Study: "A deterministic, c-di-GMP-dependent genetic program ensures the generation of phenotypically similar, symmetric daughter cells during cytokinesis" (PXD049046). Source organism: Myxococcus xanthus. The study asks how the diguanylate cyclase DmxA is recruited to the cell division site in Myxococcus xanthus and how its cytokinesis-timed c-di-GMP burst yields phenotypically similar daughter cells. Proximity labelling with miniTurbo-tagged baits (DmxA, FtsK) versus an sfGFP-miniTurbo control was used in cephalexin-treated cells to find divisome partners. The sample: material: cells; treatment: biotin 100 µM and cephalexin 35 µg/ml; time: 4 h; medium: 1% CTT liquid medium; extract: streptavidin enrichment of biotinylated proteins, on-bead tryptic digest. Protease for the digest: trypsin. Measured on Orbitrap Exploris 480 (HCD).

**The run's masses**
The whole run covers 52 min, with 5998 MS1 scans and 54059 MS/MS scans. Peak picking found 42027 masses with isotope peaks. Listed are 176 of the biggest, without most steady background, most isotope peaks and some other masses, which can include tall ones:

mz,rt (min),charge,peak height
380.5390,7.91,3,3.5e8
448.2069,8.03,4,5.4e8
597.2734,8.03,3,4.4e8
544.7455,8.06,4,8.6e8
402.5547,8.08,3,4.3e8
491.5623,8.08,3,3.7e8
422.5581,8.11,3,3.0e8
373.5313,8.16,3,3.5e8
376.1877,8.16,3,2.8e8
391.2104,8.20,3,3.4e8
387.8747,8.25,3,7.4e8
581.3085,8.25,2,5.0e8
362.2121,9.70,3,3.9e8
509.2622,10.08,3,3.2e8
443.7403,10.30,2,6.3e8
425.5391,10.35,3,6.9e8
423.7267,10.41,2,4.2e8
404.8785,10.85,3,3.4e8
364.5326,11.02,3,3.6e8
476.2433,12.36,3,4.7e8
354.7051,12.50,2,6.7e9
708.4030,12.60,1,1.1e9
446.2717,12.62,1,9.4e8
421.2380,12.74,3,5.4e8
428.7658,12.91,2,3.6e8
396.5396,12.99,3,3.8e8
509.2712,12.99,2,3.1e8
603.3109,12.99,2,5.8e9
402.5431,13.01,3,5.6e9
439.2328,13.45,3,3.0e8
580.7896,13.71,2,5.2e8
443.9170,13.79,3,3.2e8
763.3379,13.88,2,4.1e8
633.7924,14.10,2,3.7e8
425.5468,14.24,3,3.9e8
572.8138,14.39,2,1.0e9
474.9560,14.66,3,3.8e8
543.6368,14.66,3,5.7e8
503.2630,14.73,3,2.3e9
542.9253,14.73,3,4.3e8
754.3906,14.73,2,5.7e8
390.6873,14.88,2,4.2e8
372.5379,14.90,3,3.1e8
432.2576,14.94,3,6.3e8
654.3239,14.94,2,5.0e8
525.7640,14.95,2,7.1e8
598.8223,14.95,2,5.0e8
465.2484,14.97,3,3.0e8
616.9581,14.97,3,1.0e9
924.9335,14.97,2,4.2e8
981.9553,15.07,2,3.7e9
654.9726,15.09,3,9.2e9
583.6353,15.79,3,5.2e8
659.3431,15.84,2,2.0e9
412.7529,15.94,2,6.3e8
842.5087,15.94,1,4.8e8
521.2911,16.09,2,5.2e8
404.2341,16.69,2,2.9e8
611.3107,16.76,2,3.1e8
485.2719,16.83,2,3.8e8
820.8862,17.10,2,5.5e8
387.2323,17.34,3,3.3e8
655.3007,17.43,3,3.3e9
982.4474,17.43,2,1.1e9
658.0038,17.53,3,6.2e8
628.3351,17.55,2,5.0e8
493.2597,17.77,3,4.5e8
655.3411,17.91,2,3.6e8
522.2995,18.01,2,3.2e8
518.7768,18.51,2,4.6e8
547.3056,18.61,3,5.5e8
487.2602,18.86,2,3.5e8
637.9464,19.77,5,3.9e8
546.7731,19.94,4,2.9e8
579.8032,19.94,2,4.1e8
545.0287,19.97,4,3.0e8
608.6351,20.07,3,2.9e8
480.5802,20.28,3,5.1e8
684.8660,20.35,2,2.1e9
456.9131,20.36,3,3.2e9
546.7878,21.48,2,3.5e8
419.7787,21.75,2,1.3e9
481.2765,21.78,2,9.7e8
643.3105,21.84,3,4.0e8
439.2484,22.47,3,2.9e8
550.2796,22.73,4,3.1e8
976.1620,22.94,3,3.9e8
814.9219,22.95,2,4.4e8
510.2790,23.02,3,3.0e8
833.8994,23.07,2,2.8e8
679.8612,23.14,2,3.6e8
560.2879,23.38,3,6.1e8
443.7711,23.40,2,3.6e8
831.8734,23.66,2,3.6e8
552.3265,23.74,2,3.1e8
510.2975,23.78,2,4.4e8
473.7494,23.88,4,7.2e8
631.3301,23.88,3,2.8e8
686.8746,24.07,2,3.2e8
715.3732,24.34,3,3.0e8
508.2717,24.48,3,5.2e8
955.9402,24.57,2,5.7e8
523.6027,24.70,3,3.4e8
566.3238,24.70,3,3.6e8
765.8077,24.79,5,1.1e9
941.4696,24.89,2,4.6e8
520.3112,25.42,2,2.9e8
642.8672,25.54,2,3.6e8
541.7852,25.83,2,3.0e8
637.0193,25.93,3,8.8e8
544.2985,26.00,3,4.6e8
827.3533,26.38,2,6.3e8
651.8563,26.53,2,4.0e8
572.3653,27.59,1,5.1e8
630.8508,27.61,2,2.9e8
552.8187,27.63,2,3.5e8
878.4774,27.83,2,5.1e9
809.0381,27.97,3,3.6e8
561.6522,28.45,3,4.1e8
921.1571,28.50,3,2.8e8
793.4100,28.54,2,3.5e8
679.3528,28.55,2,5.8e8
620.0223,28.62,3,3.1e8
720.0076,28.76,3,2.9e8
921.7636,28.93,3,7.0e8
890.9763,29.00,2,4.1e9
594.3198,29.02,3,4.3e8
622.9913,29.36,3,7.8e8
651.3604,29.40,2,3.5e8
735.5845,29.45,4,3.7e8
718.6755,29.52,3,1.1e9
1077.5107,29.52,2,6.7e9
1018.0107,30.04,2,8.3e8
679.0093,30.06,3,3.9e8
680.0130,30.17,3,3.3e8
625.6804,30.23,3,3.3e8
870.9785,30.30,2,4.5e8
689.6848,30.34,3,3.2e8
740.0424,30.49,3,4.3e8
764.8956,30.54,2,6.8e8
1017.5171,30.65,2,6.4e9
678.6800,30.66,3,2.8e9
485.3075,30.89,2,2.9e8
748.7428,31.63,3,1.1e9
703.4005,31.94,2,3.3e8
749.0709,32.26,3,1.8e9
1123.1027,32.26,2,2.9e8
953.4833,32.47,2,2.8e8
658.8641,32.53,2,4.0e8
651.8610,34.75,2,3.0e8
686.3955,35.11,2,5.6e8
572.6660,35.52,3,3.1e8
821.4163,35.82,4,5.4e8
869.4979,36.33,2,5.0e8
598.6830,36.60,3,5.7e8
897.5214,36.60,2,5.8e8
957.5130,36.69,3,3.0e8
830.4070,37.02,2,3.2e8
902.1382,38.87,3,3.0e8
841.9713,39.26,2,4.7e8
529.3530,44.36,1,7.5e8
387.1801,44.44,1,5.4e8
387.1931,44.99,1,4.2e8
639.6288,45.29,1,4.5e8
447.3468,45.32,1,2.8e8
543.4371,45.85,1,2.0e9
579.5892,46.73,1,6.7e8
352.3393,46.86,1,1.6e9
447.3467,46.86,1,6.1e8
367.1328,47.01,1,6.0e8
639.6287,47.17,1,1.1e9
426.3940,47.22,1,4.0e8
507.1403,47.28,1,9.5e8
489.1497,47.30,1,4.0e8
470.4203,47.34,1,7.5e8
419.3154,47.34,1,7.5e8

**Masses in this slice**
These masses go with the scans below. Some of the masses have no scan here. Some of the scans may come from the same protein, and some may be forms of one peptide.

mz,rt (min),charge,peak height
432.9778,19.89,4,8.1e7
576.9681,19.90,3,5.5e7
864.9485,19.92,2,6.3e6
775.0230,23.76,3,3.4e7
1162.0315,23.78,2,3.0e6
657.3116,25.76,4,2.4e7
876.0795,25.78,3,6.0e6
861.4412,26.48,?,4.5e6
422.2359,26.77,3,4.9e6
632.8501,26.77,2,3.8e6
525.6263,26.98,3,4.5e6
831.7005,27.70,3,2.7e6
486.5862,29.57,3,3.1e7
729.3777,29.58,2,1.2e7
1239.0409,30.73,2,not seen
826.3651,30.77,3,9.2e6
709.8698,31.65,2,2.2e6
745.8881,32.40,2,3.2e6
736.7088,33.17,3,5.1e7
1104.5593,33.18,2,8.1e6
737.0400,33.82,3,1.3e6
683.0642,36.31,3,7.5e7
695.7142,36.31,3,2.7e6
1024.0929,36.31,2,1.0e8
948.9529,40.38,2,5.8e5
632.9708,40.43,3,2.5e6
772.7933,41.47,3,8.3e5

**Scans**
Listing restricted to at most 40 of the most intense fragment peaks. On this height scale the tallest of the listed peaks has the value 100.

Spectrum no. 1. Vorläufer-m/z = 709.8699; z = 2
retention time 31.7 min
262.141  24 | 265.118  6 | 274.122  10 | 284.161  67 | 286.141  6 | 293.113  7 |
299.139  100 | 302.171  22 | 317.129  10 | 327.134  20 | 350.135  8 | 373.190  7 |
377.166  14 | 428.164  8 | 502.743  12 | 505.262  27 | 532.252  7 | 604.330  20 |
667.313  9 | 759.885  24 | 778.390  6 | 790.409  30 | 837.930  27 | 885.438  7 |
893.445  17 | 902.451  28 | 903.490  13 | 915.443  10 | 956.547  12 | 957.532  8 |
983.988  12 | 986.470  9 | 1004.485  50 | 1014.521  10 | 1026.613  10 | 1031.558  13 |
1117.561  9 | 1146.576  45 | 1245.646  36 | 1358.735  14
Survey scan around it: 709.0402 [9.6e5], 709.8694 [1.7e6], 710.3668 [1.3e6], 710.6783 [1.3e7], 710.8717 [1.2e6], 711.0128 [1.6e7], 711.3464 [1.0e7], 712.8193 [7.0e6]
Peptide call: STILPEFVGHTFA, 0.85
From: Small ribosomal subunit protein uS19 (rpsS, Q1D771)
Peak identities:
262.141  24 ? | 265.118  6 ? | 274.122  10 ? | 284.161  67 b3-H2O | 286.141  6 ? | 293.113  7 ? |
299.139  100 ? | 302.171  22 b3 | 317.129  10 ? | 327.134  20 ? | 350.135  8 ? | 373.190  7 ? |
377.166  14 ? | 428.164  8 ? | 502.743  12 y9²⁺ | 505.262  27 ? | 532.252  7 y5 | 604.330  20 ? |
667.313  9 ? | 759.885  24 ? | 778.390  6 y7 | 790.409  30 ? | 837.930  27 ? | 885.438  7 ? |
893.445  17 ? | 902.451  28 ? | 903.490  13 ? | 915.443  10 ? | 956.547  12 ? | 957.532  8 ? |
983.988  12 ? | 986.470  9 y9-H2O | 1004.485  50 y9 | 1014.521  10 ? | 1026.613  10 ? | 1031.558  13 ? |
1117.561  9 y10 | 1146.576  45 ? | 1245.646  36 ? | 1358.735  14 ?

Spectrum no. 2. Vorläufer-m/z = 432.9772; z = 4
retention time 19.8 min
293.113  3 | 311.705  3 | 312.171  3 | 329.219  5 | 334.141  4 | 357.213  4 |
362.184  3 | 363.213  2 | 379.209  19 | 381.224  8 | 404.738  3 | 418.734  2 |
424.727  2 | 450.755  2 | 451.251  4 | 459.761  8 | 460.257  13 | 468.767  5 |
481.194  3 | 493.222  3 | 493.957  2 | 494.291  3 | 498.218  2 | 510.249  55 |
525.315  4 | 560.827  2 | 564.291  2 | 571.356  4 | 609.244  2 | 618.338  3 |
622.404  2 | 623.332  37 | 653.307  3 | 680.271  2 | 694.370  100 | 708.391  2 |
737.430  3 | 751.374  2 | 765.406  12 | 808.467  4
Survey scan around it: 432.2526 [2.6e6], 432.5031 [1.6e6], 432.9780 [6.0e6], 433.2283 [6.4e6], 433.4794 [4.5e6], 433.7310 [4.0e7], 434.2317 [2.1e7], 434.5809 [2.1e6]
Peptide call: TSYEQAIQADLKPHK, 0.99
From: Homogentisate 1,2-dioxygenase (hmgA, Q1D8L9)
Peak identities:
293.113  3 ? | 311.705  3 y5²⁺ | 312.171  3 ? | 329.219  5 ? | 334.141  4 b3-H2O | 357.213  4 ? |
362.184  3 ? | 363.213  2 y3-H2O | 379.209  19 ? | 381.224  8 y3 | 404.738  3 y7²⁺ | 418.734  2 ? |
424.727  2 ? | 450.755  2 ? | 451.251  4 ? | 459.761  8 y8-H2O²⁺ | 460.257  13 y8-NH3²⁺ | 468.767  5 y8²⁺ |
481.194  3 b4 | 493.222  3 ? | 493.957  2 ? | 494.291  3 ? | 498.218  2 ? | 510.249  55 ? |
525.315  4 ? | 560.827  2 y10²⁺ | 564.291  2 ? | 571.356  4 ? | 609.244  2 ? | 618.338  3 ? |
622.404  2 y5 | 623.332  37 ? | 653.307  3 ? | 680.271  2 ? | 694.370  100 ? | 708.391  2 ? |
737.430  3 y6 | 751.374  2 ? | 765.406  12 ? | 808.467  4 y7
Probable second peptide in the scan: TAAIMGFR, charge 2, m/z 433.73; its peaks: 357.213 = b4, 379.209 = y3, 510.249 = y4, 623.332 = y5, 694.370 = y6, 765.406 = y7

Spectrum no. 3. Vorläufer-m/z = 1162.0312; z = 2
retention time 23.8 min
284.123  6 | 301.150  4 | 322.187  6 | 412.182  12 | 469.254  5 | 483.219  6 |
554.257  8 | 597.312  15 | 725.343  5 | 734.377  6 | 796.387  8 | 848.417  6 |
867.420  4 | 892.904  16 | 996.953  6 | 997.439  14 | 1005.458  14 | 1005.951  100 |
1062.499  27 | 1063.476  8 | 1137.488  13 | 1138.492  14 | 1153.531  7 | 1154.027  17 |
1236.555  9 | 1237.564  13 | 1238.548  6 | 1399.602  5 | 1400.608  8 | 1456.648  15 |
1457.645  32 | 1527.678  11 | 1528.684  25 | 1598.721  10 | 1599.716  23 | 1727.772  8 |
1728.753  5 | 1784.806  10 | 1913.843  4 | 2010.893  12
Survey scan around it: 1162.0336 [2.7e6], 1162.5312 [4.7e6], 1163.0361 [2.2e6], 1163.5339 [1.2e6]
Peptide call: AELPEGQAAGYVC[+57.0215]ENHGAFFR, 0.99
From: Homogentisate 1,2-dioxygenase (hmgA, Q1D8L9)
Peak identities:
284.123  6 int. PEG | 301.150  4 ? | 322.187  6 y2 | 412.182  12 int. PEGQ | 469.254  5 y3 | 483.219  6 int. PEGQA |
554.257  8 int. PEGQAA | 597.312  15 y5 | 725.343  5 b7 | 734.377  6 y6 | 796.387  8 b8 | 848.417  6 y7 |
867.420  4 b9 | 892.904  16 ? | 996.953  6 ? | 997.439  14 ? | 1005.458  14 y18²⁺ | 1005.951  100 ? |
1062.499  27 ? | 1063.476  8 ? | 1137.488  13 y9 | 1138.492  14 y9+i | 1153.531  7 parent-NH3²⁺ | 1154.027  17 parent-NH3²⁺+i |
1236.555  9 y10 | 1237.564  13 y10+i | 1238.548  6 ? | 1399.602  5 y11 | 1400.608  8 ? | 1456.648  15 y12 |
1457.645  32 b14-H2O | 1527.678  11 y13 | 1528.684  25 ? | 1598.721  10 y14 | 1599.716  23 ? | 1727.772  8 ? |
1728.753  5 ? | 1784.806  10 ? | 1913.843  4 ? | 2010.893  12 ?

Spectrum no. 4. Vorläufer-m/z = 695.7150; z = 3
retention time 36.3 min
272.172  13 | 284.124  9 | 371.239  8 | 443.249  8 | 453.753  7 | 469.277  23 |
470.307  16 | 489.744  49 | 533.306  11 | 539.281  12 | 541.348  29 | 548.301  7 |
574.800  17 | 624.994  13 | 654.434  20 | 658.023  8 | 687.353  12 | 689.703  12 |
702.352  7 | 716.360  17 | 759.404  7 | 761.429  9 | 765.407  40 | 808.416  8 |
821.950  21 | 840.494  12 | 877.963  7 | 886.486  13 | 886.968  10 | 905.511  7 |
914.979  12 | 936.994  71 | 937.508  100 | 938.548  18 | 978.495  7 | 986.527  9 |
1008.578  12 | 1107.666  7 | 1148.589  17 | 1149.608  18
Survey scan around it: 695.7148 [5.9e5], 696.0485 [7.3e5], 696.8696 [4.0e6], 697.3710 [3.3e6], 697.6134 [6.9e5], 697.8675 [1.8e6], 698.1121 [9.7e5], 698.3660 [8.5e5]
Peptide call: LVTELGVLDVAPGEIAVVPR, carrying a potassium ion in place of a proton (+37.956 Da) at an undetermined site, 0.90
From: Homogentisate 1,2-dioxygenase (hmgA, Q1D8L9)
Peak identities:
272.172  13 y2 | 284.124  9 int. PGE | 371.239  8 y3 | 443.249  8 b4 | 453.753  7 ? | 469.277  23 y9²⁺ |
470.307  16 y4 | 489.744  49 ? | 533.306  11 ? | 539.281  12 ? | 541.348  29 y5 | 548.301  7 ? |
574.800  17 ? | 624.994  13 y18³⁺ | 654.434  20 y6 | 658.023  8 y19³⁺ | 687.353  12 y13²⁺ | 689.703  12 parent-H2O³⁺ |
702.352  7 ? | 716.360  17 ? | 759.404  7 ? | 761.429  9 ? | 765.407  40 y15²⁺ | 808.416  8 ? |
821.950  21 y16²⁺ | 840.494  12 y8 | 877.963  7 y17-NH3²⁺ | 886.486  13 y17²⁺ | 886.968  10 ? | 905.511  7 ? |
914.979  12 ? | 936.994  71 y18²⁺ | 937.508  100 ? | 938.548  18 ? | 978.495  7 b9 | 986.527  9 y19²⁺ |
1008.578  12 y10 | 1107.666  7 y11 | 1148.589  17 b11 | 1149.608  18 ?

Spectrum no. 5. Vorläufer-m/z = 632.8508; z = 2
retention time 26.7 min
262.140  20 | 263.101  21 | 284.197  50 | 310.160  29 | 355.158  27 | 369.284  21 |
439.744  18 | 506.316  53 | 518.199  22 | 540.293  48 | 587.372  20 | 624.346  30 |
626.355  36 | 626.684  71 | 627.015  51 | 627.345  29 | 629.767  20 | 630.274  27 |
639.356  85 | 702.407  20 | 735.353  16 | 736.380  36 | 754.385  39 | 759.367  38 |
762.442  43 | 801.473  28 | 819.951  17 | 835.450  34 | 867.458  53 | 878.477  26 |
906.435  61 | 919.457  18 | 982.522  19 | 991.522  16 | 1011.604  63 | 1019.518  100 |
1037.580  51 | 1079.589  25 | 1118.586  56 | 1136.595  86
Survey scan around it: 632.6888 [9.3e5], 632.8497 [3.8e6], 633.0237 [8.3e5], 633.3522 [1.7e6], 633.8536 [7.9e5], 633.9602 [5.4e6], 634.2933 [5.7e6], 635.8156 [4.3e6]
Peptide call: KGPFVDDFLVK, 0.99
From: Small ribosomal subunit protein uS19 (rpsS, Q1D771)
Peak identities:
262.140  20 ? | 263.101  21 ? | 284.197  50 ? | 310.160  29 ? | 355.158  27 ? | 369.284  21 ? |
439.744  18 ? | 506.316  53 ? | 518.199  22 ? | 540.293  48 y9²⁺ | 587.372  20 ? | 624.346  30 ? |
626.355  36 ? | 626.684  71 ? | 627.015  51 ? | 627.345  29 ? | 629.767  20 ? | 630.274  27 ? |
639.356  85 ? | 702.407  20 ? | 735.353  16 ? | 736.380  36 y6 | 754.385  39 ? | 759.367  38 b7 |
762.442  43 ? | 801.473  28 ? | 819.951  17 ? | 835.450  34 y7 | 867.458  53 ? | 878.477  26 ? |
906.435  61 b8 | 919.457  18 ? | 982.522  19 y8 | 991.522  16 a9 | 1011.604  63 ? | 1019.518  100 b9 |
1037.580  51 ? | 1079.589  25 ? | 1118.586  56 b10 | 1136.595  86 y10

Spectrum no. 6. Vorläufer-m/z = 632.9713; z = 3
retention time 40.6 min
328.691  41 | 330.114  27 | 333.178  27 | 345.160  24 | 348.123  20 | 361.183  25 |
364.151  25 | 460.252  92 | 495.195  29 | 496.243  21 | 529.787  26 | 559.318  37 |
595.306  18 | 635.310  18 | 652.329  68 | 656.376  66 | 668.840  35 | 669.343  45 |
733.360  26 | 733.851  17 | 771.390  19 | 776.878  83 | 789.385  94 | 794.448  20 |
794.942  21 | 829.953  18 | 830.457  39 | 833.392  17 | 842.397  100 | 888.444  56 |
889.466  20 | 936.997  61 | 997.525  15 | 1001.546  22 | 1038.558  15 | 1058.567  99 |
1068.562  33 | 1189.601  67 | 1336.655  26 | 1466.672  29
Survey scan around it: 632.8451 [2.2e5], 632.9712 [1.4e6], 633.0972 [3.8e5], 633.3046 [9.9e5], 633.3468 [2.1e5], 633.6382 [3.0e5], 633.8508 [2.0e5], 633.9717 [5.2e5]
Peptide call: NVMSEFMGLVHGVYDAK, 0.99
From: Homogentisate 1,2-dioxygenase (hmgA, Q1D8L9)
Peak identities:
328.691  41 ? | 330.114  27 int. MSE-H2O | 333.178  27 y3 | 345.160  24 b3 | 348.123  20 int. MSE | 361.183  25 ? |
364.151  25 int. SEF | 460.252  92 ? | 495.195  29 ? | 496.243  21 y4 | 529.787  26 y10²⁺ | 559.318  37 ? |
595.306  18 y5 | 635.310  18 y6-NH3 | 652.329  68 y6 | 656.376  66 ? | 668.840  35 y12²⁺ | 669.343  45 y12²⁺+i |
733.360  26 y13²⁺ | 733.851  17 ? | 771.390  19 y7-H2O | 776.878  83 y14²⁺ | 789.385  94 y7 | 794.448  20 ? |
794.942  21 ? | 829.953  18 ? | 830.457  39 ? | 833.392  17 y15-H2O²⁺ | 842.397  100 y15²⁺ | 888.444  56 y8 |
889.466  20 ? | 936.997  61 ? | 997.525  15 ? | 1001.546  22 y9 | 1038.558  15 ? | 1058.567  99 y10 |
1068.562  33 ? | 1189.601  67 y11 | 1336.655  26 y12 | 1466.672  29 ?
Probable second peptide in the scan: KLHLSLAFNPSHLEAVDPVVEGR, charge 4, m/z 632.84; its peaks: 361.183 = y3, 460.252 = y4, 559.318 = y5, 656.376 = y6

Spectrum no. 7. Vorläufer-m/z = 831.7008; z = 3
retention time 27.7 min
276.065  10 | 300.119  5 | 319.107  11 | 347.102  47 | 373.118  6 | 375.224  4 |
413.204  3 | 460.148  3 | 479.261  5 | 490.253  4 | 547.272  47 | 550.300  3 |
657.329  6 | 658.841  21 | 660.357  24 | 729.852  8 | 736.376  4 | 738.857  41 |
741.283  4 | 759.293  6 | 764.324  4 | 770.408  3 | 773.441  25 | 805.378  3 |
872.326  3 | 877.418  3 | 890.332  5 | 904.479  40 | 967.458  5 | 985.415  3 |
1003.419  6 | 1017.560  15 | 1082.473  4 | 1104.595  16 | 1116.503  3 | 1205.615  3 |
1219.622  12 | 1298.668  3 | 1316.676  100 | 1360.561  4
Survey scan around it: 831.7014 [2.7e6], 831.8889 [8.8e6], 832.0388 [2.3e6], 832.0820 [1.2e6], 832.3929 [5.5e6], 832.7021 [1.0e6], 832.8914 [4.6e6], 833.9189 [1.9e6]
Peptide call: FAM[+15.9949]ETPALQQDYDAC[+57.0215]WAGFQK, 0.90
From: Homogentisate 1,2-dioxygenase (hmgA, Q1D8L9)
Peak identities:
276.065  10 ? | 300.119  5 ? | 319.107  11 ? | 347.102  47 ? | 373.118  6 ? | 375.224  4 ? |
413.204  3 ? | 460.148  3 ? | 479.261  5 y4 | 490.253  4 ? | 547.272  47 ? | 550.300  3 y5 |
657.329  6 ? | 658.841  21 ? | 660.357  24 ? | 729.852  8 ? | 736.376  4 y6 | 738.857  41 ? |
741.283  4 ? | 759.293  6 ? | 764.324  4 b7 | 770.408  3 ? | 773.441  25 ? | 805.378  3 ? |
872.326  3 ? | 877.418  3 b8 | 890.332  5 ? | 904.479  40 ? | 967.458  5 y8 | 985.415  3 ? |
1003.419  6 ? | 1017.560  15 ? | 1082.473  4 y9 | 1104.595  16 ? | 1116.503  3 b10-NH3 | 1205.615  3 ? |
1219.622  12 ? | 1298.668  3 ? | 1316.676  100 ? | 1360.561  4 y11
Probable second peptide in the scan: ADC[+57.0215]PDSLMLIGDEVK, charge 2, m/z 831.89; its peaks: 347.102 = b3, 375.224 = y3, 490.253 = y4, 547.272 = y5, 660.357 = y6, 759.293 = b7, 773.441 = y7, 890.332 = b8, 904.479 = y8, 1003.419 = b9, 1017.560 = y9, 1104.595 = y10, 1219.622 = y11, 1316.676 = y12

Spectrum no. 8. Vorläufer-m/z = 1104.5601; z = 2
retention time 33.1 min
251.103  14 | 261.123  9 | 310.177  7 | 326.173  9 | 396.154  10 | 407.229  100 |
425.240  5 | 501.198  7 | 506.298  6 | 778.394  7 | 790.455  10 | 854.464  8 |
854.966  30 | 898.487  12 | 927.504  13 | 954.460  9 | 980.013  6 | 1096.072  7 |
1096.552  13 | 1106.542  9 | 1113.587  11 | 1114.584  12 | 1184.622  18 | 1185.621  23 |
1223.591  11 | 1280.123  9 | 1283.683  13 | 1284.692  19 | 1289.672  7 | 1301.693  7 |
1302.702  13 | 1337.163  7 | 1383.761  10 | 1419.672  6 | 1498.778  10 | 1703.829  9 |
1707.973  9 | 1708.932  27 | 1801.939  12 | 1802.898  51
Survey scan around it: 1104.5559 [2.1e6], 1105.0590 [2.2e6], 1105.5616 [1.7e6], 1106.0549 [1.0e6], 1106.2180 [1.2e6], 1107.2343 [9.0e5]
Peptide call: YSYSPLDVVAWHGNLVPYK, 0.99
From: Homogentisate 1,2-dioxygenase (hmgA, Q1D8L9)
Peak identities:
251.103  14 b2 | 261.123  9 ? | 310.177  7 y2 | 326.173  9 int. PLD | 396.154  10 b3-H2O | 407.229  100 y3 |
425.240  5 int. PLDV | 501.198  7 b4 | 506.298  6 y4 | 778.394  7 ? | 790.455  10 ? | 854.464  8 y15²⁺ |
854.966  30 ? | 898.487  12 ? | 927.504  13 y8 | 954.460  9 ? | 980.013  6 ? | 1096.072  7 ? |
1096.552  13 y9-NH3 | 1106.542  9 ? | 1113.587  11 y9 | 1114.584  12 y9+i | 1184.622  18 y10 | 1185.621  23 y10+i |
1223.591  11 ? | 1280.123  9 ? | 1283.683  13 y11 | 1284.692  19 y11+i | 1289.672  7 ? | 1301.693  7 ? |
1302.702  13 ? | 1337.163  7 ? | 1383.761  10 ? | 1419.672  6 ? | 1498.778  10 ? | 1703.829  9 ? |
1707.973  9 ? | 1708.932  27 ? | 1801.939  12 ? | 1802.898  51 ?

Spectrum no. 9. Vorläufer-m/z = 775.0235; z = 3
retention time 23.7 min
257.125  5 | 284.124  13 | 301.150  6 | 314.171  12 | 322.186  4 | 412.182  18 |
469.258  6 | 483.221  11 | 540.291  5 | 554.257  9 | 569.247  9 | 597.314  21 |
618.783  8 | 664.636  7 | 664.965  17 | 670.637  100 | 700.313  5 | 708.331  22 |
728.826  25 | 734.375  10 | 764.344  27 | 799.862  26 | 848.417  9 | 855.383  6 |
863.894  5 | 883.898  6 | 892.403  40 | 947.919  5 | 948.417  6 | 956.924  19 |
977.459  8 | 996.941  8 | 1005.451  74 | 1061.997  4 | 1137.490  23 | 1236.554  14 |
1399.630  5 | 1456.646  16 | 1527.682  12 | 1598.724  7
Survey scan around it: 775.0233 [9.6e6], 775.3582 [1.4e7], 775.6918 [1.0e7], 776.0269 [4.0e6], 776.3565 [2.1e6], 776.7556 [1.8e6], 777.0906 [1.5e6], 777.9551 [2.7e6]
The same neutral mass as scan 3, at another charge and at about the same time. Recurring here: that scan's y7, y9, y10, y11, y12, y13, y14 and y18²⁺.
Peptide call: AELPEGQAAGYVC[+57.0215]ENHGAFFR, 0.99
From: Homogentisate 1,2-dioxygenase (hmgA, Q1D8L9)
Peak identities:
257.125  5 int. GQA | 284.124  13 int. PEG | 301.150  6 ? | 314.171  12 b3 | 322.186  4 y2 | 412.182  18 int. PEGQ |
469.258  6 y3 | 483.221  11 int. PEGQA | 540.291  5 y4 | 554.257  9 int. PEGQAA | 569.247  9 y9²⁺ | 597.314  21 y5 |
618.783  8 y10²⁺ | 664.636  7 ? | 664.965  17 ? | 670.637  100 y18³⁺ | 700.313  5 y11²⁺ | 708.331  22 y19³⁺ |
728.826  25 y12²⁺ | 734.375  10 y6 | 764.344  27 y13²⁺ | 799.862  26 y14²⁺ | 848.417  9 y7 | 855.383  6 y15-NH3²⁺ |
863.894  5 ? | 883.898  6 y16-NH3²⁺ | 892.403  40 ? | 947.919  5 y17-H2O²⁺ | 948.417  6 y17-NH3²⁺ | 956.924  19 y17²⁺ |
977.459  8 y8 | 996.941  8 y18-NH3²⁺ | 1005.451  74 y18²⁺ | 1061.997  4 y19²⁺ | 1137.490  23 y9 | 1236.554  14 y10 |
1399.630  5 y11 | 1456.646  16 y12 | 1527.682  12 y13 | 1598.724  7 y14

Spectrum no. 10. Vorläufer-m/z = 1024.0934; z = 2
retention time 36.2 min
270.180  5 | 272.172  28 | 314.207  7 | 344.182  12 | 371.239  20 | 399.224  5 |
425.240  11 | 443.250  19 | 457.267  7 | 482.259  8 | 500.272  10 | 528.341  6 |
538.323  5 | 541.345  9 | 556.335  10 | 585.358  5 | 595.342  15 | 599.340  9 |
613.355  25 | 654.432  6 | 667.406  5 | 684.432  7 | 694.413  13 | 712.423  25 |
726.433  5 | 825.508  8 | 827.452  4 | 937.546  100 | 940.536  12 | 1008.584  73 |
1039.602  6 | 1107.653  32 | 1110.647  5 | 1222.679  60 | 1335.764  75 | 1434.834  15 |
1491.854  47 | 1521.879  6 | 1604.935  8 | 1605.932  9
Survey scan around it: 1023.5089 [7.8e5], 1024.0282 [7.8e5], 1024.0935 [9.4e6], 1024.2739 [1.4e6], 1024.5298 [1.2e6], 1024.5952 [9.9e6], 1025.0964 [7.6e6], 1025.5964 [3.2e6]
Compared with scan 4, the neutral mass is about 37.95 Da lighter. Shared peaks include that scan's b4, y2, y3, y5, y6, y10 and y11. Moved by the same mass: scan 4's b9 to 940.536, b11 to 1110.647.
Peptide call: LVTELGVLDVAPGEIAVVPR, 0.99
From: Homogentisate 1,2-dioxygenase (hmgA, Q1D8L9)
Peak identities:
270.180  5 int. LGV | 272.172  28 y2 | 314.207  7 b3 | 344.182  12 int. TEL | 371.239  20 y3 | 399.224  5 int. ELGV |
425.240  11 b4-H2O | 443.250  19 b4 | 457.267  7 ? | 482.259  8 ? | 500.272  10 ? | 528.341  6 a5 |
538.323  5 b5-H2O | 541.345  9 y5 | 556.335  10 b5 | 585.358  5 a6 | 595.342  15 b6-H2O | 599.340  9 ? |
613.355  25 b6 | 654.432  6 y6 | 667.406  5 ? | 684.432  7 a7 | 694.413  13 b7-H2O | 712.423  25 b7 |
726.433  5 ? | 825.508  8 b8 | 827.452  4 ? | 937.546  100 y9 | 940.536  12 b9 | 1008.584  73 y10 |
1039.602  6 b10 | 1107.653  32 y11 | 1110.647  5 b11 | 1222.679  60 y12 | 1335.764  75 y13 | 1434.834  15 y14 |
1491.854  47 y15 | 1521.879  6 ? | 1604.935  8 y16 | 1605.932  9 y16+i

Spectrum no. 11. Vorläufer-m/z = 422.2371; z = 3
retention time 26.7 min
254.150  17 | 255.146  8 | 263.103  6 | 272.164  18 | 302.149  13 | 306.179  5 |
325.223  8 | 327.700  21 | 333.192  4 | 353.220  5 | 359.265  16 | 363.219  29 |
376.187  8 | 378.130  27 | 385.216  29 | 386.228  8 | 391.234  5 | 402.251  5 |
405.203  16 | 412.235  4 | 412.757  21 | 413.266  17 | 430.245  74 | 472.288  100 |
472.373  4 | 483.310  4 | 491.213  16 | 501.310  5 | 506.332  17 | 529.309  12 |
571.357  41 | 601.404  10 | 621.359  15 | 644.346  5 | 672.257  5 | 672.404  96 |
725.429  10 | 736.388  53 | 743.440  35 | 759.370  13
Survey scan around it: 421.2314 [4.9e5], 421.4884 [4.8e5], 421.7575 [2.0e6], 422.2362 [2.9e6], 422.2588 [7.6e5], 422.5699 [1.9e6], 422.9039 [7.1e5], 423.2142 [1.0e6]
Peptide call: KGPFVDDFLVK, 0.99
From: Small ribosomal subunit protein uS19 (rpsS, Q1D771)
Peak identities:
254.150  17 ? | 255.146  8 ? | 263.103  6 ? | 272.164  18 ? | 302.149  13 int. GPF | 306.179  5 ? |
325.223  8 ? | 327.700  21 ? | 333.192  4 ? | 353.220  5 ? | 359.265  16 y3 | 363.219  29 ? |
376.187  8 int. DFL | 378.130  27 int. DDF | 385.216  29 ? | 386.228  8 ? | 391.234  5 ? | 402.251  5 a4 |
405.203  16 ? | 412.235  4 b4-H2O | 412.757  21 ? | 413.266  17 ? | 430.245  74 b4 | 472.288  100 ? |
472.373  4 ? | 483.310  4 ? | 491.213  16 int. DDFL | 501.310  5 ? | 506.332  17 y4 | 529.309  12 b5 |
571.357  41 ? | 601.404  10 ? | 621.359  15 y5 | 644.346  5 b6 | 672.257  5 ? | 672.404  96 ? |
725.429  10 ? | 736.388  53 y6 | 743.440  35 ? | 759.370  13 b7
Probable second peptide in the scan: VATVSLPR, charge 2, m/z 421.76; its peaks: 472.288 = y4, 571.357 = y5, 672.404 = y6, 743.440 = y7

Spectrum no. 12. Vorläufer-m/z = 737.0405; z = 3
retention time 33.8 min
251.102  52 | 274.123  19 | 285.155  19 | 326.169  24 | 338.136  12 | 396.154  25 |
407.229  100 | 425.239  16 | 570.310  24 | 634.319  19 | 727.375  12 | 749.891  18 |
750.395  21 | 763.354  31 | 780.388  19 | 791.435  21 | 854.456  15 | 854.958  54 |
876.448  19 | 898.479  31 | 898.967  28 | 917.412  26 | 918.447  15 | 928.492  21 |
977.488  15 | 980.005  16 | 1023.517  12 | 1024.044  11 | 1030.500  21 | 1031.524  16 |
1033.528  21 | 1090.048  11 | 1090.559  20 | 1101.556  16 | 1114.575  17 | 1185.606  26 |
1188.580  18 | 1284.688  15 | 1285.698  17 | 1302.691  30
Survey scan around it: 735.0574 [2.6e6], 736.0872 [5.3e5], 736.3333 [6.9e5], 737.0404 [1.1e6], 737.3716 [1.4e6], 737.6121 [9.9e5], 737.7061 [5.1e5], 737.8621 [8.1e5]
Compared with scan 8, the neutral mass is about 0.99 Da heavier. Recurring here: that scan's b2 and y3. Shifted by that mass, divided by the ion's charge: scan 8's y8 to 928.492, y9 to 1114.575, y10 to 1185.606, y11 to 1284.688, y15²⁺ to 854.958.
Peptide call: YSYSPLDVVAWHGN[+0.9840]LVPYK, 0.95
From: Homogentisate 1,2-dioxygenase (hmgA, Q1D8L9)
Peak identities:
251.102  52 b2 | 274.123  19 ? | 285.155  19 ? | 326.169  24 int. PLD | 338.136  12 int. SYS | 396.154  25 b3-H2O |
407.229  100 y3 | 425.239  16 int. PLDV | 570.310  24 ? | 634.319  19 y11-NH3²⁺ | 727.375  12 ? | 749.891  18 y13²⁺ |
750.395  21 y13²⁺+i | 763.354  31 ? | 780.388  19 ? | 791.435  21 y7 | 854.456  15 ? | 854.958  54 y15²⁺ |
876.448  19 ? | 898.479  31 y16²⁺ | 898.967  28 ? | 917.412  26 ? | 918.447  15 ? | 928.492  21 y8 |
977.488  15 ? | 980.005  16 y17²⁺ | 1023.517  12 y18²⁺ | 1024.044  11 ? | 1030.500  21 ? | 1031.524  16 ? |
1033.528  21 ? | 1090.048  11 ? | 1090.559  20 ? | 1101.556  16 ? | 1114.575  17 y9 | 1185.606  26 y10 |
1188.580  18 ? | 1284.688  15 y11 | 1285.698  17 y11+i | 1302.691  30 ?

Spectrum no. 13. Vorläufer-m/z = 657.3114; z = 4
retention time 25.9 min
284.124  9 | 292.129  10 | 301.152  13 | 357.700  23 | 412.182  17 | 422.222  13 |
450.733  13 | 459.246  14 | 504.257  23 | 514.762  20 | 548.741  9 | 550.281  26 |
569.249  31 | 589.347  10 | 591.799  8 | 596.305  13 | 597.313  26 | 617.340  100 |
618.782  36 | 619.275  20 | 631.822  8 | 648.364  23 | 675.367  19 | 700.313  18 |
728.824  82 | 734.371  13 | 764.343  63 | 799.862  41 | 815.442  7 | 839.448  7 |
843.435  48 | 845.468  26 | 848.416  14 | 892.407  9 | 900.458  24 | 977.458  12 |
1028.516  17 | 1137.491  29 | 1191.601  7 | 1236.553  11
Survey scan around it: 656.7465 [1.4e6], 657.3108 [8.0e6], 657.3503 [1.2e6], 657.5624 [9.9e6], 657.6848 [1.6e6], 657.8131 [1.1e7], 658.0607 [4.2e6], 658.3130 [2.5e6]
Against scan 9, the neutral mass is about 303.17 Da heavier. Shared peaks include scan 9's y9, y9²⁺, y10, y10²⁺, y11²⁺, y12²⁺, y13²⁺ and y14²⁺. Shifted by that mass: that scan's b3 to 617.340 (b5 here).
Peptide call: FRAELPEGQAAGYVC[+57.0215]ENHGAFFR, 0.99
From: Homogentisate 1,2-dioxygenase (hmgA, Q1D8L9)
Peak identities:
284.124  9 int. PEG | 292.129  10 int. AGY | 301.152  13 ? | 357.700  23 b6²⁺ | 412.182  17 int. PEGQ | 422.222  13 b7²⁺ |
450.733  13 b8²⁺ | 459.246  14 ? | 504.257  23 b4 | 514.762  20 b9²⁺ | 548.741  9 ? | 550.281  26 b10²⁺ |
569.249  31 y9²⁺ | 589.347  10 a5 | 591.799  8 ? | 596.305  13 ? | 597.313  26 y5 | 617.340  100 b5 |
618.782  36 y10²⁺ | 619.275  20 ? | 631.822  8 ? | 648.364  23 ? | 675.367  19 ? | 700.313  18 y11²⁺ |
728.824  82 y12²⁺ | 734.371  13 y6 | 764.343  63 y13²⁺ | 799.862  41 y14²⁺ | 815.442  7 a7 | 839.448  7 ? |
843.435  48 b7 | 845.468  26 ? | 848.416  14 y7 | 892.407  9 y16²⁺ | 900.458  24 b8 | 977.458  12 y8 |
1028.516  17 b9 | 1137.491  29 y9 | 1191.601  7 ? | 1236.553  11 y10

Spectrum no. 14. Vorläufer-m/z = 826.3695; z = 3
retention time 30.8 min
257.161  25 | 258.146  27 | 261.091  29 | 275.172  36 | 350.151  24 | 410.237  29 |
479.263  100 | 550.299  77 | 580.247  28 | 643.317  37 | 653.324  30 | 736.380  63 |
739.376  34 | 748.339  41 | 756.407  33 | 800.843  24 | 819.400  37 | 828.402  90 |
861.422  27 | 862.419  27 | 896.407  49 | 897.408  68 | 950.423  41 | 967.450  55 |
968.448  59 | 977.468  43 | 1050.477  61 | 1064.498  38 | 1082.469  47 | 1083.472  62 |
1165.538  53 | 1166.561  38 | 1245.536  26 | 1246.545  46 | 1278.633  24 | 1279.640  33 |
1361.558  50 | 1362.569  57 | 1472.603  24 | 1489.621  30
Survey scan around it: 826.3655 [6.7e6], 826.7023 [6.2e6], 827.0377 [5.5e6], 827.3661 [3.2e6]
Against scan 7, this peptide measures about 15.99 Da lighter. The peaks in common include scan 7's y4, y5, y6, y8 and y9. Moved by the same mass: scan 7's b7 to 748.339, b8 to 861.422.
Peptide call: FAMETPALQQDYDAC[+57.0215]WAGFQK, 0.99
From: Homogentisate 1,2-dioxygenase (hmgA, Q1D8L9)
Peak identities:
257.161  25 y2-H2O | 258.146  27 y2-NH3 | 261.091  29 ? | 275.172  36 y2 | 350.151  24 b3 | 410.237  29 ? |
479.263  100 y4 | 550.299  77 y5 | 580.247  28 b5 | 643.317  37 ? | 653.324  30 int. PALQQD | 736.380  63 y6 |
739.376  34 ? | 748.339  41 b7 | 756.407  33 ? | 800.843  24 ? | 819.400  37 ? | 828.402  90 ? |
861.422  27 b8 | 862.419  27 b8+i | 896.407  49 y7 | 897.408  68 ? | 950.423  41 y8-NH3 | 967.450  55 y8 |
968.448  59 y8+i | 977.468  43 ? | 1050.477  61 ? | 1064.498  38 ? | 1082.469  47 y9 | 1083.472  62 y9+i |
1165.538  53 ? | 1166.561  38 ? | 1245.536  26 y10 | 1246.545  46 ? | 1278.633  24 ? | 1279.640  33 ? |
1361.558  50 ? | 1362.569  57 ? | 1472.603  24 ? | 1489.621  30 ?

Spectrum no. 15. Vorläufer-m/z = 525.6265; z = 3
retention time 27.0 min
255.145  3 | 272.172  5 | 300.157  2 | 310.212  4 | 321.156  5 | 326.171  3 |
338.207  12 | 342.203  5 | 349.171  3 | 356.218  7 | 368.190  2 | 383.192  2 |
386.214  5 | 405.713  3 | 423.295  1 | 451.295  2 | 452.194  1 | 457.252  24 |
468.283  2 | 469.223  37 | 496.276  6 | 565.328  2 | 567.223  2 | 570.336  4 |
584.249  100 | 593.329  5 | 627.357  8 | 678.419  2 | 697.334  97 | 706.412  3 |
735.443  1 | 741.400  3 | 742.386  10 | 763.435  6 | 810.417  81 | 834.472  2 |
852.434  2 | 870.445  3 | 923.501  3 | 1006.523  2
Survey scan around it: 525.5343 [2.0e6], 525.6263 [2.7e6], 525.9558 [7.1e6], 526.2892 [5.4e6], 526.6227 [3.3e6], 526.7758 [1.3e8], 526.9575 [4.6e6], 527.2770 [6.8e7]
Peptide call: LPDLGPIGANGLANPR, 0.99
From: Homogentisate 1,2-dioxygenase (hmgA, Q1D8L9)
Peak identities:
255.145  3 y2-NH3 | 272.172  5 y2 | 300.157  2 ? | 310.212  4 ? | 321.156  5 ? | 326.171  3 b3 |
338.207  12 ? | 342.203  5 ? | 349.171  3 ? | 356.218  7 ? | 368.190  2 ? | 383.192  2 ? |
386.214  5 y3 | 405.713  3 ? | 423.295  1 ? | 451.295  2 ? | 452.194  1 ? | 457.252  24 y4 |
468.283  2 a5 | 469.223  37 ? | 496.276  6 b5 | 565.328  2 ? | 567.223  2 ? | 570.336  4 y5 |
584.249  100 ? | 593.329  5 b6 | 627.357  8 y6 | 678.419  2 a7 | 697.334  97 ? | 706.412  3 b7 |
735.443  1 a8 | 741.400  3 y7 | 742.386  10 ? | 763.435  6 b8 | 810.417  81 ? | 834.472  2 b9 |
852.434  2 y9-NH3 | 870.445  3 ? | 923.501  3 ? | 1006.523  2 ?

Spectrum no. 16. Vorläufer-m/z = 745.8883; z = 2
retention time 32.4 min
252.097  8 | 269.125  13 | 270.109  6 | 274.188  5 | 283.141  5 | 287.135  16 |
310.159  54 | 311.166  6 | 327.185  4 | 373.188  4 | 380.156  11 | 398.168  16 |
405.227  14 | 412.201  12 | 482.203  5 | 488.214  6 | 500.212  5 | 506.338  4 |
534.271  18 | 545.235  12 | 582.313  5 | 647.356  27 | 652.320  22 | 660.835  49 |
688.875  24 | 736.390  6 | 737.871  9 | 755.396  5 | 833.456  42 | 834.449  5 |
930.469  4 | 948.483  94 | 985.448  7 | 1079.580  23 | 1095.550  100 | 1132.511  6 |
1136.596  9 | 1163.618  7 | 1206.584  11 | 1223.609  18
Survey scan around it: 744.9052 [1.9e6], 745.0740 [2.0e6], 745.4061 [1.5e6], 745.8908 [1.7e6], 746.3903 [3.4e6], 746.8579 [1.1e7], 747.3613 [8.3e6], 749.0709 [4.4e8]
Peptide call: K[+226.0776]GPFVDDFLVK, 0.40
From: Small ribosomal subunit protein uS19 (rpsS, Q1D771), if the peptide is right
Peak identities:
252.097  8 ? | 269.125  13 ? | 270.109  6 ? | 274.188  5 ? | 283.141  5 ? | 287.135  16 ? |
310.159  54 ? | 311.166  6 ? | 327.185  4 a1 | 373.188  4 ? | 380.156  11 ? | 398.168  16 ? |
405.227  14 ? | 412.201  12 b2 | 482.203  5 ? | 488.214  6 ? | 500.212  5 ? | 506.338  4 y4 |
534.271  18 ? | 545.235  12 ? | 582.313  5 ? | 647.356  27 ? | 652.320  22 ? | 660.835  49 ? |
688.875  24 ? | 736.390  6 y6 | 737.871  9 ? | 755.396  5 b5 | 833.456  42 ? | 834.449  5 ? |
930.469  4 ? | 948.483  94 ? | 985.448  7 b7 | 1079.580  23 y9 | 1095.550  100 ? | 1132.511  6 b8 |
1136.596  9 y10 | 1163.618  7 ? | 1206.584  11 ? | 1223.609  18 ?

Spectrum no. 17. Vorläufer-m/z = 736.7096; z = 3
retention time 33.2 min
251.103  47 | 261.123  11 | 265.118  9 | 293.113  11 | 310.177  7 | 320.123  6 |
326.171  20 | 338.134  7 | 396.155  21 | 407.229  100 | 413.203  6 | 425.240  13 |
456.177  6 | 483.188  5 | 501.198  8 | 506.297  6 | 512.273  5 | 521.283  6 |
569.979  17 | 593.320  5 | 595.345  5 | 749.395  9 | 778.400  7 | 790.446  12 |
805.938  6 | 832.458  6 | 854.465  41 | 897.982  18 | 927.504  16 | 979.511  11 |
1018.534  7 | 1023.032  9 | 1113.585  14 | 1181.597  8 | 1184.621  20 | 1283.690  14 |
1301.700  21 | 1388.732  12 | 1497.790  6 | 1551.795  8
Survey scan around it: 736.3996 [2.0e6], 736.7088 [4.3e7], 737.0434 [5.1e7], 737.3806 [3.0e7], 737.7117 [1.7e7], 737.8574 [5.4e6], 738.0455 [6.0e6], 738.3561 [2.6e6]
Same neutral mass as scan 8, in a different charge state and at about the same time. Shared peaks include scan 8's y2, y3, y4, y8, y9, y10, y11 and y15²⁺.
Peptide call: YSYSPLDVVAWHGNLVPYK, 0.99
From: Homogentisate 1,2-dioxygenase (hmgA, Q1D8L9)
Peak identities:
251.103  47 b2 | 261.123  11 int. PY | 265.118  9 ? | 293.113  11 ? | 310.177  7 y2 | 320.123  6 int. SYS-H2O |
326.171  20 int. PLD | 338.134  7 int. SYS | 396.155  21 b3-H2O | 407.229  100 y3 | 413.203  6 int. SPLD | 425.240  13 int. PLDV |
456.177  6 ? | 483.188  5 b4-H2O | 501.198  8 b4 | 506.297  6 y4 | 512.273  5 ? | 521.283  6 ? |
569.979  17 ? | 593.320  5 ? | 595.345  5 int. PLDVVA | 749.395  9 y13²⁺ | 778.400  7 ? | 790.446  12 y7 |
805.938  6 y14²⁺ | 832.458  6 ? | 854.465  41 y15²⁺ | 897.982  18 y16²⁺ | 927.504  16 y8 | 979.511  11 y17²⁺ |
1018.534  7 ? | 1023.032  9 y18²⁺ | 1113.585  14 y9 | 1181.597  8 ? | 1184.621  20 y10 | 1283.690  14 y11 |
1301.700  21 ? | 1388.732  12 ? | 1497.790  6 y13 | 1551.795  8 ?

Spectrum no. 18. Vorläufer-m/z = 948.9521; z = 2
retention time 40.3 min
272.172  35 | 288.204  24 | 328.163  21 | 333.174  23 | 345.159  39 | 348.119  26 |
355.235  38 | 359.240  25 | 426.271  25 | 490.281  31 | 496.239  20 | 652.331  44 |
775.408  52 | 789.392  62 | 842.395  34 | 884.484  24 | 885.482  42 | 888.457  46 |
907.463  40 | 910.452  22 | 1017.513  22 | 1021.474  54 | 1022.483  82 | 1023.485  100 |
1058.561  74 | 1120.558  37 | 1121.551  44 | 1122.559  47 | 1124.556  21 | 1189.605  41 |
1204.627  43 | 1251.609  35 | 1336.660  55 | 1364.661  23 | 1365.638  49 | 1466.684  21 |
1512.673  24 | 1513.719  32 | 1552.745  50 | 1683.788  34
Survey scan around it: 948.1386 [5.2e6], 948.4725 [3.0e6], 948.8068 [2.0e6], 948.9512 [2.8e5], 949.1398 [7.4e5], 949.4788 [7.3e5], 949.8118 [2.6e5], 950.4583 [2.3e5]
The same neutral mass as scan 6, in a different charge state and at about the same time. Shared peaks include that scan's y4, y6, y7, y8, y10, y11, y12 and y15²⁺.
Peptide call: NVMSEFMGLVHGVYDAK, 0.99
From: Homogentisate 1,2-dioxygenase (hmgA, Q1D8L9)
Peak identities:
272.172  35 ? | 288.204  24 ? | 328.163  21 ? | 333.174  23 y3 | 345.159  39 b3 | 348.119  26 ? |
355.235  38 ? | 359.240  25 ? | 426.271  25 ? | 490.281  31 ? | 496.239  20 y4 | 652.331  44 y6 |
775.408  52 ? | 789.392  62 y7 | 842.395  34 y15²⁺ | 884.484  24 ? | 885.482  42 ? | 888.457  46 y8 |
907.463  40 ? | 910.452  22 ? | 1017.513  22 ? | 1021.474  54 ? | 1022.483  82 ? | 1023.485  100 ? |
1058.561  74 y10 | 1120.558  37 ? | 1121.551  44 ? | 1122.559  47 ? | 1124.556  21 ? | 1189.605  41 y11 |
1204.627  43 ? | 1251.609  35 ? | 1336.660  55 y12 | 1364.661  23 ? | 1365.638  49 ? | 1466.684  21 ? |
1512.673  24 ? | 1513.719  32 ? | 1552.745  50 y14 | 1683.788  34 y15
Probable second peptide in the scan: LIQAQSTAAMLTTFNEVDMGEVMALR, charge 3, m/z 947.47; its peaks: 288.204 = y2, 355.235 = b3, 359.240 = y3, 426.271 = b4, 490.281 = y4, 775.408 = y7, 884.484 = b9, 1021.474 = y9

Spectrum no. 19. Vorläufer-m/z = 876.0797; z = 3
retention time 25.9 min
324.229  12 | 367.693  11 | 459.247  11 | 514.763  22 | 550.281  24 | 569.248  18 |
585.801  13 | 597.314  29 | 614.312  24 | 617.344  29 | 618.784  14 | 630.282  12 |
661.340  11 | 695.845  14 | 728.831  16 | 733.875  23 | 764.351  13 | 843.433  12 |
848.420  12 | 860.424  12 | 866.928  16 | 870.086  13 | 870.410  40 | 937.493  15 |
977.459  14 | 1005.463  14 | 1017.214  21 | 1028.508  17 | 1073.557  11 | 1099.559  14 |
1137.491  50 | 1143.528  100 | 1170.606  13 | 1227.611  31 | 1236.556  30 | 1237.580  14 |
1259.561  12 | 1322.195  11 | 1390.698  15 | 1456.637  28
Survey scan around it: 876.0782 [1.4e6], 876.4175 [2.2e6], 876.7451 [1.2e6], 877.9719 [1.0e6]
The same neutral mass as scan 13, at another charge and at about the same time. The peaks in common include scan 13's y7, y8, y9, y9²⁺, y10, y10²⁺, y12²⁺ and y13²⁺.
Peptide call: FRAELPEGQAAGYVC[+57.0215]ENHGAFFR, 0.99
From: Homogentisate 1,2-dioxygenase (hmgA, Q1D8L9)
Peak identities:
324.229  12 ? | 367.693  11 y6²⁺ | 459.247  11 ? | 514.763  22 b9²⁺ | 550.281  24 b10²⁺ | 569.248  18 y9²⁺ |
585.801  13 b11²⁺ | 597.314  29 y5 | 614.312  24 b12²⁺ | 617.344  29 b5 | 618.784  14 y10²⁺ | 630.282  12 ? |
661.340  11 ? | 695.845  14 b13²⁺ | 728.831  16 y12²⁺ | 733.875  23 ? | 764.351  13 y13²⁺ | 843.433  12 b7 |
848.420  12 y7 | 860.424  12 ? | 866.928  16 ? | 870.086  13 parent-H2O³⁺ | 870.410  40 parent-NH3³⁺ | 937.493  15 ? |
977.459  14 y8 | 1005.463  14 y18²⁺ | 1017.214  21 ? | 1028.508  17 b9 | 1073.557  11 ? | 1099.559  14 b10 |
1137.491  50 y9 | 1143.528  100 ? | 1170.606  13 b11 | 1227.611  31 b12 | 1236.556  30 y10 | 1237.580  14 ? |
1259.561  12 ? | 1322.195  11 ? | 1390.698  15 b13 | 1456.637  28 y12

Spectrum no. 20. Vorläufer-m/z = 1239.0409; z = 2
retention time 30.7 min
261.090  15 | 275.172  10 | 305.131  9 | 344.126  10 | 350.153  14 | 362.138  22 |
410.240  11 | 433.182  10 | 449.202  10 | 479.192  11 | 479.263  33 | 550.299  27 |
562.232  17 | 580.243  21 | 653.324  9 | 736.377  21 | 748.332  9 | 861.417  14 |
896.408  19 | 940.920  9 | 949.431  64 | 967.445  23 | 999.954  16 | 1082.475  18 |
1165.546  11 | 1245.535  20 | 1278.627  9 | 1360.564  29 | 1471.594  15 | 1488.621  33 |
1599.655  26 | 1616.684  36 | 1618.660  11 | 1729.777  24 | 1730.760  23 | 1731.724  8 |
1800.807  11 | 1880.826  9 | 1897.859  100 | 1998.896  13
Same neutral mass as scan 14, in a different charge state and at about the same time. Shared peaks include scan 14's y2, y4, y5, y6, y7, y8, y9 and y10.
Peptide call: FAMETPALQQDYDAC[+57.0215]WAGFQK, 0.90
From: Homogentisate 1,2-dioxygenase (hmgA, Q1D8L9)
Peak identities:
261.090  15 int. ME | 275.172  10 y2 | 305.131  9 ? | 344.126  10 int. MET-H2O | 350.153  14 b3 | 362.138  22 int. MET |
410.240  11 int. PALQ | 433.182  10 ? | 449.202  10 ? | 479.192  11 b4 | 479.263  33 y4 | 550.299  27 y5 |
562.232  17 b5-H2O | 580.243  21 b5 | 653.324  9 int. PALQQD | 736.377  21 y6 | 748.332  9 b7 | 861.417  14 b8 |
896.408  19 y7 | 940.920  9 y16-NH3²⁺ | 949.431  64 y16²⁺ | 967.445  23 y8 | 999.954  16 y17²⁺ | 1082.475  18 y9 |
1165.546  11 ? | 1245.535  20 y10 | 1278.627  9 ? | 1360.564  29 y11 | 1471.594  15 y12-NH3 | 1488.621  33 y12 |
1599.655  26 y13-NH3 | 1616.684  36 y13 | 1618.660  11 ? | 1729.777  24 y14 | 1730.760  23 ? | 1731.724  8 ? |
1800.807  11 y15 | 1880.826  9 y16-NH3 | 1897.859  100 y16 | 1998.896  13 y17

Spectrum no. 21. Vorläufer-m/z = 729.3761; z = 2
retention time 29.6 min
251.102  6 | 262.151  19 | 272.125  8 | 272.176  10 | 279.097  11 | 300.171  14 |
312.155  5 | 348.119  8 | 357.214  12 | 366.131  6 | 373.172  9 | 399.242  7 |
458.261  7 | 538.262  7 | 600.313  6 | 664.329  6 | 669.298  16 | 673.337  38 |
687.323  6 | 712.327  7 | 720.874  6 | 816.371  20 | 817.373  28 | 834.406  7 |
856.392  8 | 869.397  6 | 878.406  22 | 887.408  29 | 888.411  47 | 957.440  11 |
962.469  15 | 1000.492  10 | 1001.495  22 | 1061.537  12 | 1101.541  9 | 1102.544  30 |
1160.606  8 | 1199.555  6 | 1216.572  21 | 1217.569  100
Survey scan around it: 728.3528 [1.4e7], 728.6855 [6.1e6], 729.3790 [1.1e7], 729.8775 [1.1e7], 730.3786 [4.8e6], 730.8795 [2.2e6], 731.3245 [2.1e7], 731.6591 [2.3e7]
Peptide call: IKDTLAFMFESR, 0.99
From: Homogentisate 1,2-dioxygenase (hmgA, Q1D8L9)
Peak identities:
251.102  6 ? | 262.151  19 y2 | 272.125  8 ? | 272.176  10 ? | 279.097  11 ? | 300.171  14 ? |
312.155  5 ? | 348.119  8 ? | 357.214  12 b3 | 366.131  6 ? | 373.172  9 ? | 399.242  7 ? |
458.261  7 b4 | 538.262  7 y4 | 600.313  6 ? | 664.329  6 ? | 669.298  16 y5 | 673.337  38 ? |
687.323  6 ? | 712.327  7 ? | 720.874  6 ? | 816.371  20 y6 | 817.373  28 ? | 834.406  7 ? |
856.392  8 ? | 869.397  6 y7-H2O | 878.406  22 ? | 887.408  29 y7 | 888.411  47 ? | 957.440  11 ? |
962.469  15 ? | 1000.492  10 y8 | 1001.495  22 ? | 1061.537  12 ? | 1101.541  9 y9 | 1102.544  30 ? |
1160.606  8 ? | 1199.555  6 ? | 1216.572  21 y10 | 1217.569  100 ?

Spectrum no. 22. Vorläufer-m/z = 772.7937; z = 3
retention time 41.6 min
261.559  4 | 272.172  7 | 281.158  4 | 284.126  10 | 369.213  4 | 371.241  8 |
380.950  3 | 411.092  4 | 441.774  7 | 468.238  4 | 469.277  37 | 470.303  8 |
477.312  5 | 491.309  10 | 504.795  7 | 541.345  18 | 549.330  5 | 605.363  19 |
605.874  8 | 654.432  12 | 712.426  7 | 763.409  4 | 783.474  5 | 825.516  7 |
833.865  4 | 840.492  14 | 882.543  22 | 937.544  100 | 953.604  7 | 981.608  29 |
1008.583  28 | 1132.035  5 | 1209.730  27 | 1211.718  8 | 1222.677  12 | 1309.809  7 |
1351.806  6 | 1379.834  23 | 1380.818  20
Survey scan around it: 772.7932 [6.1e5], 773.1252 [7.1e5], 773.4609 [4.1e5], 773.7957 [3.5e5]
Compared with scan 10, this peptide measures about 269.19 Da heavier. The peaks in common include scan 10's y2, y3, y5, y6, y9, y10 and y12. Moved by the same mass: that scan's b4 to 712.426 (b6 here), b5 to 825.516 (b7 here), b6 to 882.543 (b8 here), b7 to 981.608 (b9 here), b9 to 1209.730 (b11 here).
Peptide call: LRLVTELGVLDVAPGEIAVVPR, 0.99
From: Homogentisate 1,2-dioxygenase (hmgA, Q1D8L9)
Peak identities:
261.559  4 ? | 272.172  7 y2 | 281.158  4 ? | 284.126  10 int. PGE | 369.213  4 ? | 371.241  8 y3 |
380.950  3 ? | 411.092  4 ? | 441.774  7 b8²⁺ | 468.238  4 ? | 469.277  37 y9²⁺ | 470.303  8 y4 |
477.312  5 ? | 491.309  10 b9²⁺ | 504.795  7 y10²⁺ | 541.345  18 y5 | 549.330  5 ? | 605.363  19 b11²⁺ |
605.874  8 ? | 654.432  12 y6 | 712.426  7 b6 | 763.409  4 ? | 783.474  5 y7 | 825.516  7 b7 |
833.865  4 ? | 840.492  14 y8 | 882.543  22 b8 | 937.544  100 y9 | 953.604  7 ? | 981.608  29 b9 |
1008.583  28 y10 | 1132.035  5 ? | 1209.730  27 b11 | 1211.718  8 ? | 1222.677  12 y12 | 1309.809  7 ? |
1351.806  6 ? | 1379.834  23 b13 | 1380.818  20 ?

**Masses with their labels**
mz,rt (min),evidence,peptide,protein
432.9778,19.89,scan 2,TSYEQAIQADLKPHK,hmgA
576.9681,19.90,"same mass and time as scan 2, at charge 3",TSYEQAIQADLKPHK,hmgA
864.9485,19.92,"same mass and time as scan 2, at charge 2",TSYEQAIQADLKPHK,hmgA
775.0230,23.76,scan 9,AELPEGQAAGYVC[+57.0215]ENHGAFFR,hmgA
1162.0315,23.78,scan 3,AELPEGQAAGYVC[+57.0215]ENHGAFFR,hmgA
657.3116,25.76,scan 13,FRAELPEGQAAGYVC[+57.0215]ENHGAFFR,hmgA
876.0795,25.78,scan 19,FRAELPEGQAAGYVC[+57.0215]ENHGAFFR,hmgA
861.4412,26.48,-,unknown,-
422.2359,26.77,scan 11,KGPFVDDFLVK,rpsS
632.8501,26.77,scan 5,KGPFVDDFLVK,rpsS
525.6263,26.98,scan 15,LPDLGPIGANGLANPR,hmgA
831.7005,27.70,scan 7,FAM[+15.9949]ETPALQQDYDAC[+57.0215]WAGFQK,hmgA
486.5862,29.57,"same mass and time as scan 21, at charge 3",IKDTLAFMFESR,hmgA
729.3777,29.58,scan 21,IKDTLAFMFESR,hmgA
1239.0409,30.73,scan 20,FAMETPALQQDYDAC[+57.0215]WAGFQK,hmgA
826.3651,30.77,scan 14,FAMETPALQQDYDAC[+57.0215]WAGFQK,hmgA
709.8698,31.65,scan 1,STILPEFVGHTFA,rpsS
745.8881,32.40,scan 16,K[+226.0776]GPFVDDFLVK (only a guess),"rpsS, if the peptide is right"
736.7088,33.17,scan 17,YSYSPLDVVAWHGNLVPYK,hmgA
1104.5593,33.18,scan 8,YSYSPLDVVAWHGNLVPYK,hmgA
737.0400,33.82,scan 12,YSYSPLDVVAWHGN[+0.9840]LVPYK,hmgA
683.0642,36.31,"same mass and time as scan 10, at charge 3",LVTELGVLDVAPGEIAVVPR,hmgA
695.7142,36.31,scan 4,"LVTELGVLDVAPGEIAVVPR, carrying a potassium ion in place of a proton (+37.956 Da) at an undetermined site",hmgA
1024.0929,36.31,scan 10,LVTELGVLDVAPGEIAVVPR,hmgA
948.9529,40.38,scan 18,NVMSEFMGLVHGVYDAK,hmgA
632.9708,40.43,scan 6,NVMSEFMGLVHGVYDAK,hmgA
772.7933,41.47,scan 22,LRLVTELGVLDVAPGEIAVVPR,hmgA

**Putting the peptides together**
- Scans 1, 5 and 11: 2 peptides of Small ribosomal subunit protein uS19 (rpsS, Q1D771). These scans cover residues 7-17 and 38-50 of its 95 residues. Scan 16 may belong here too.
- Scans 2, 3, 4, 6, 7, 8, 9, 10, 12, 13, 14, 15, 17, 18, 19, 20, 21 and 22: 10 peptides of Homogentisate 1,2-dioxygenase (hmgA, Q1D8L9). These scans cover residues 167-188, 192-230, 261-279, 340-356, 379-405 and 413-433 of its 437 residues.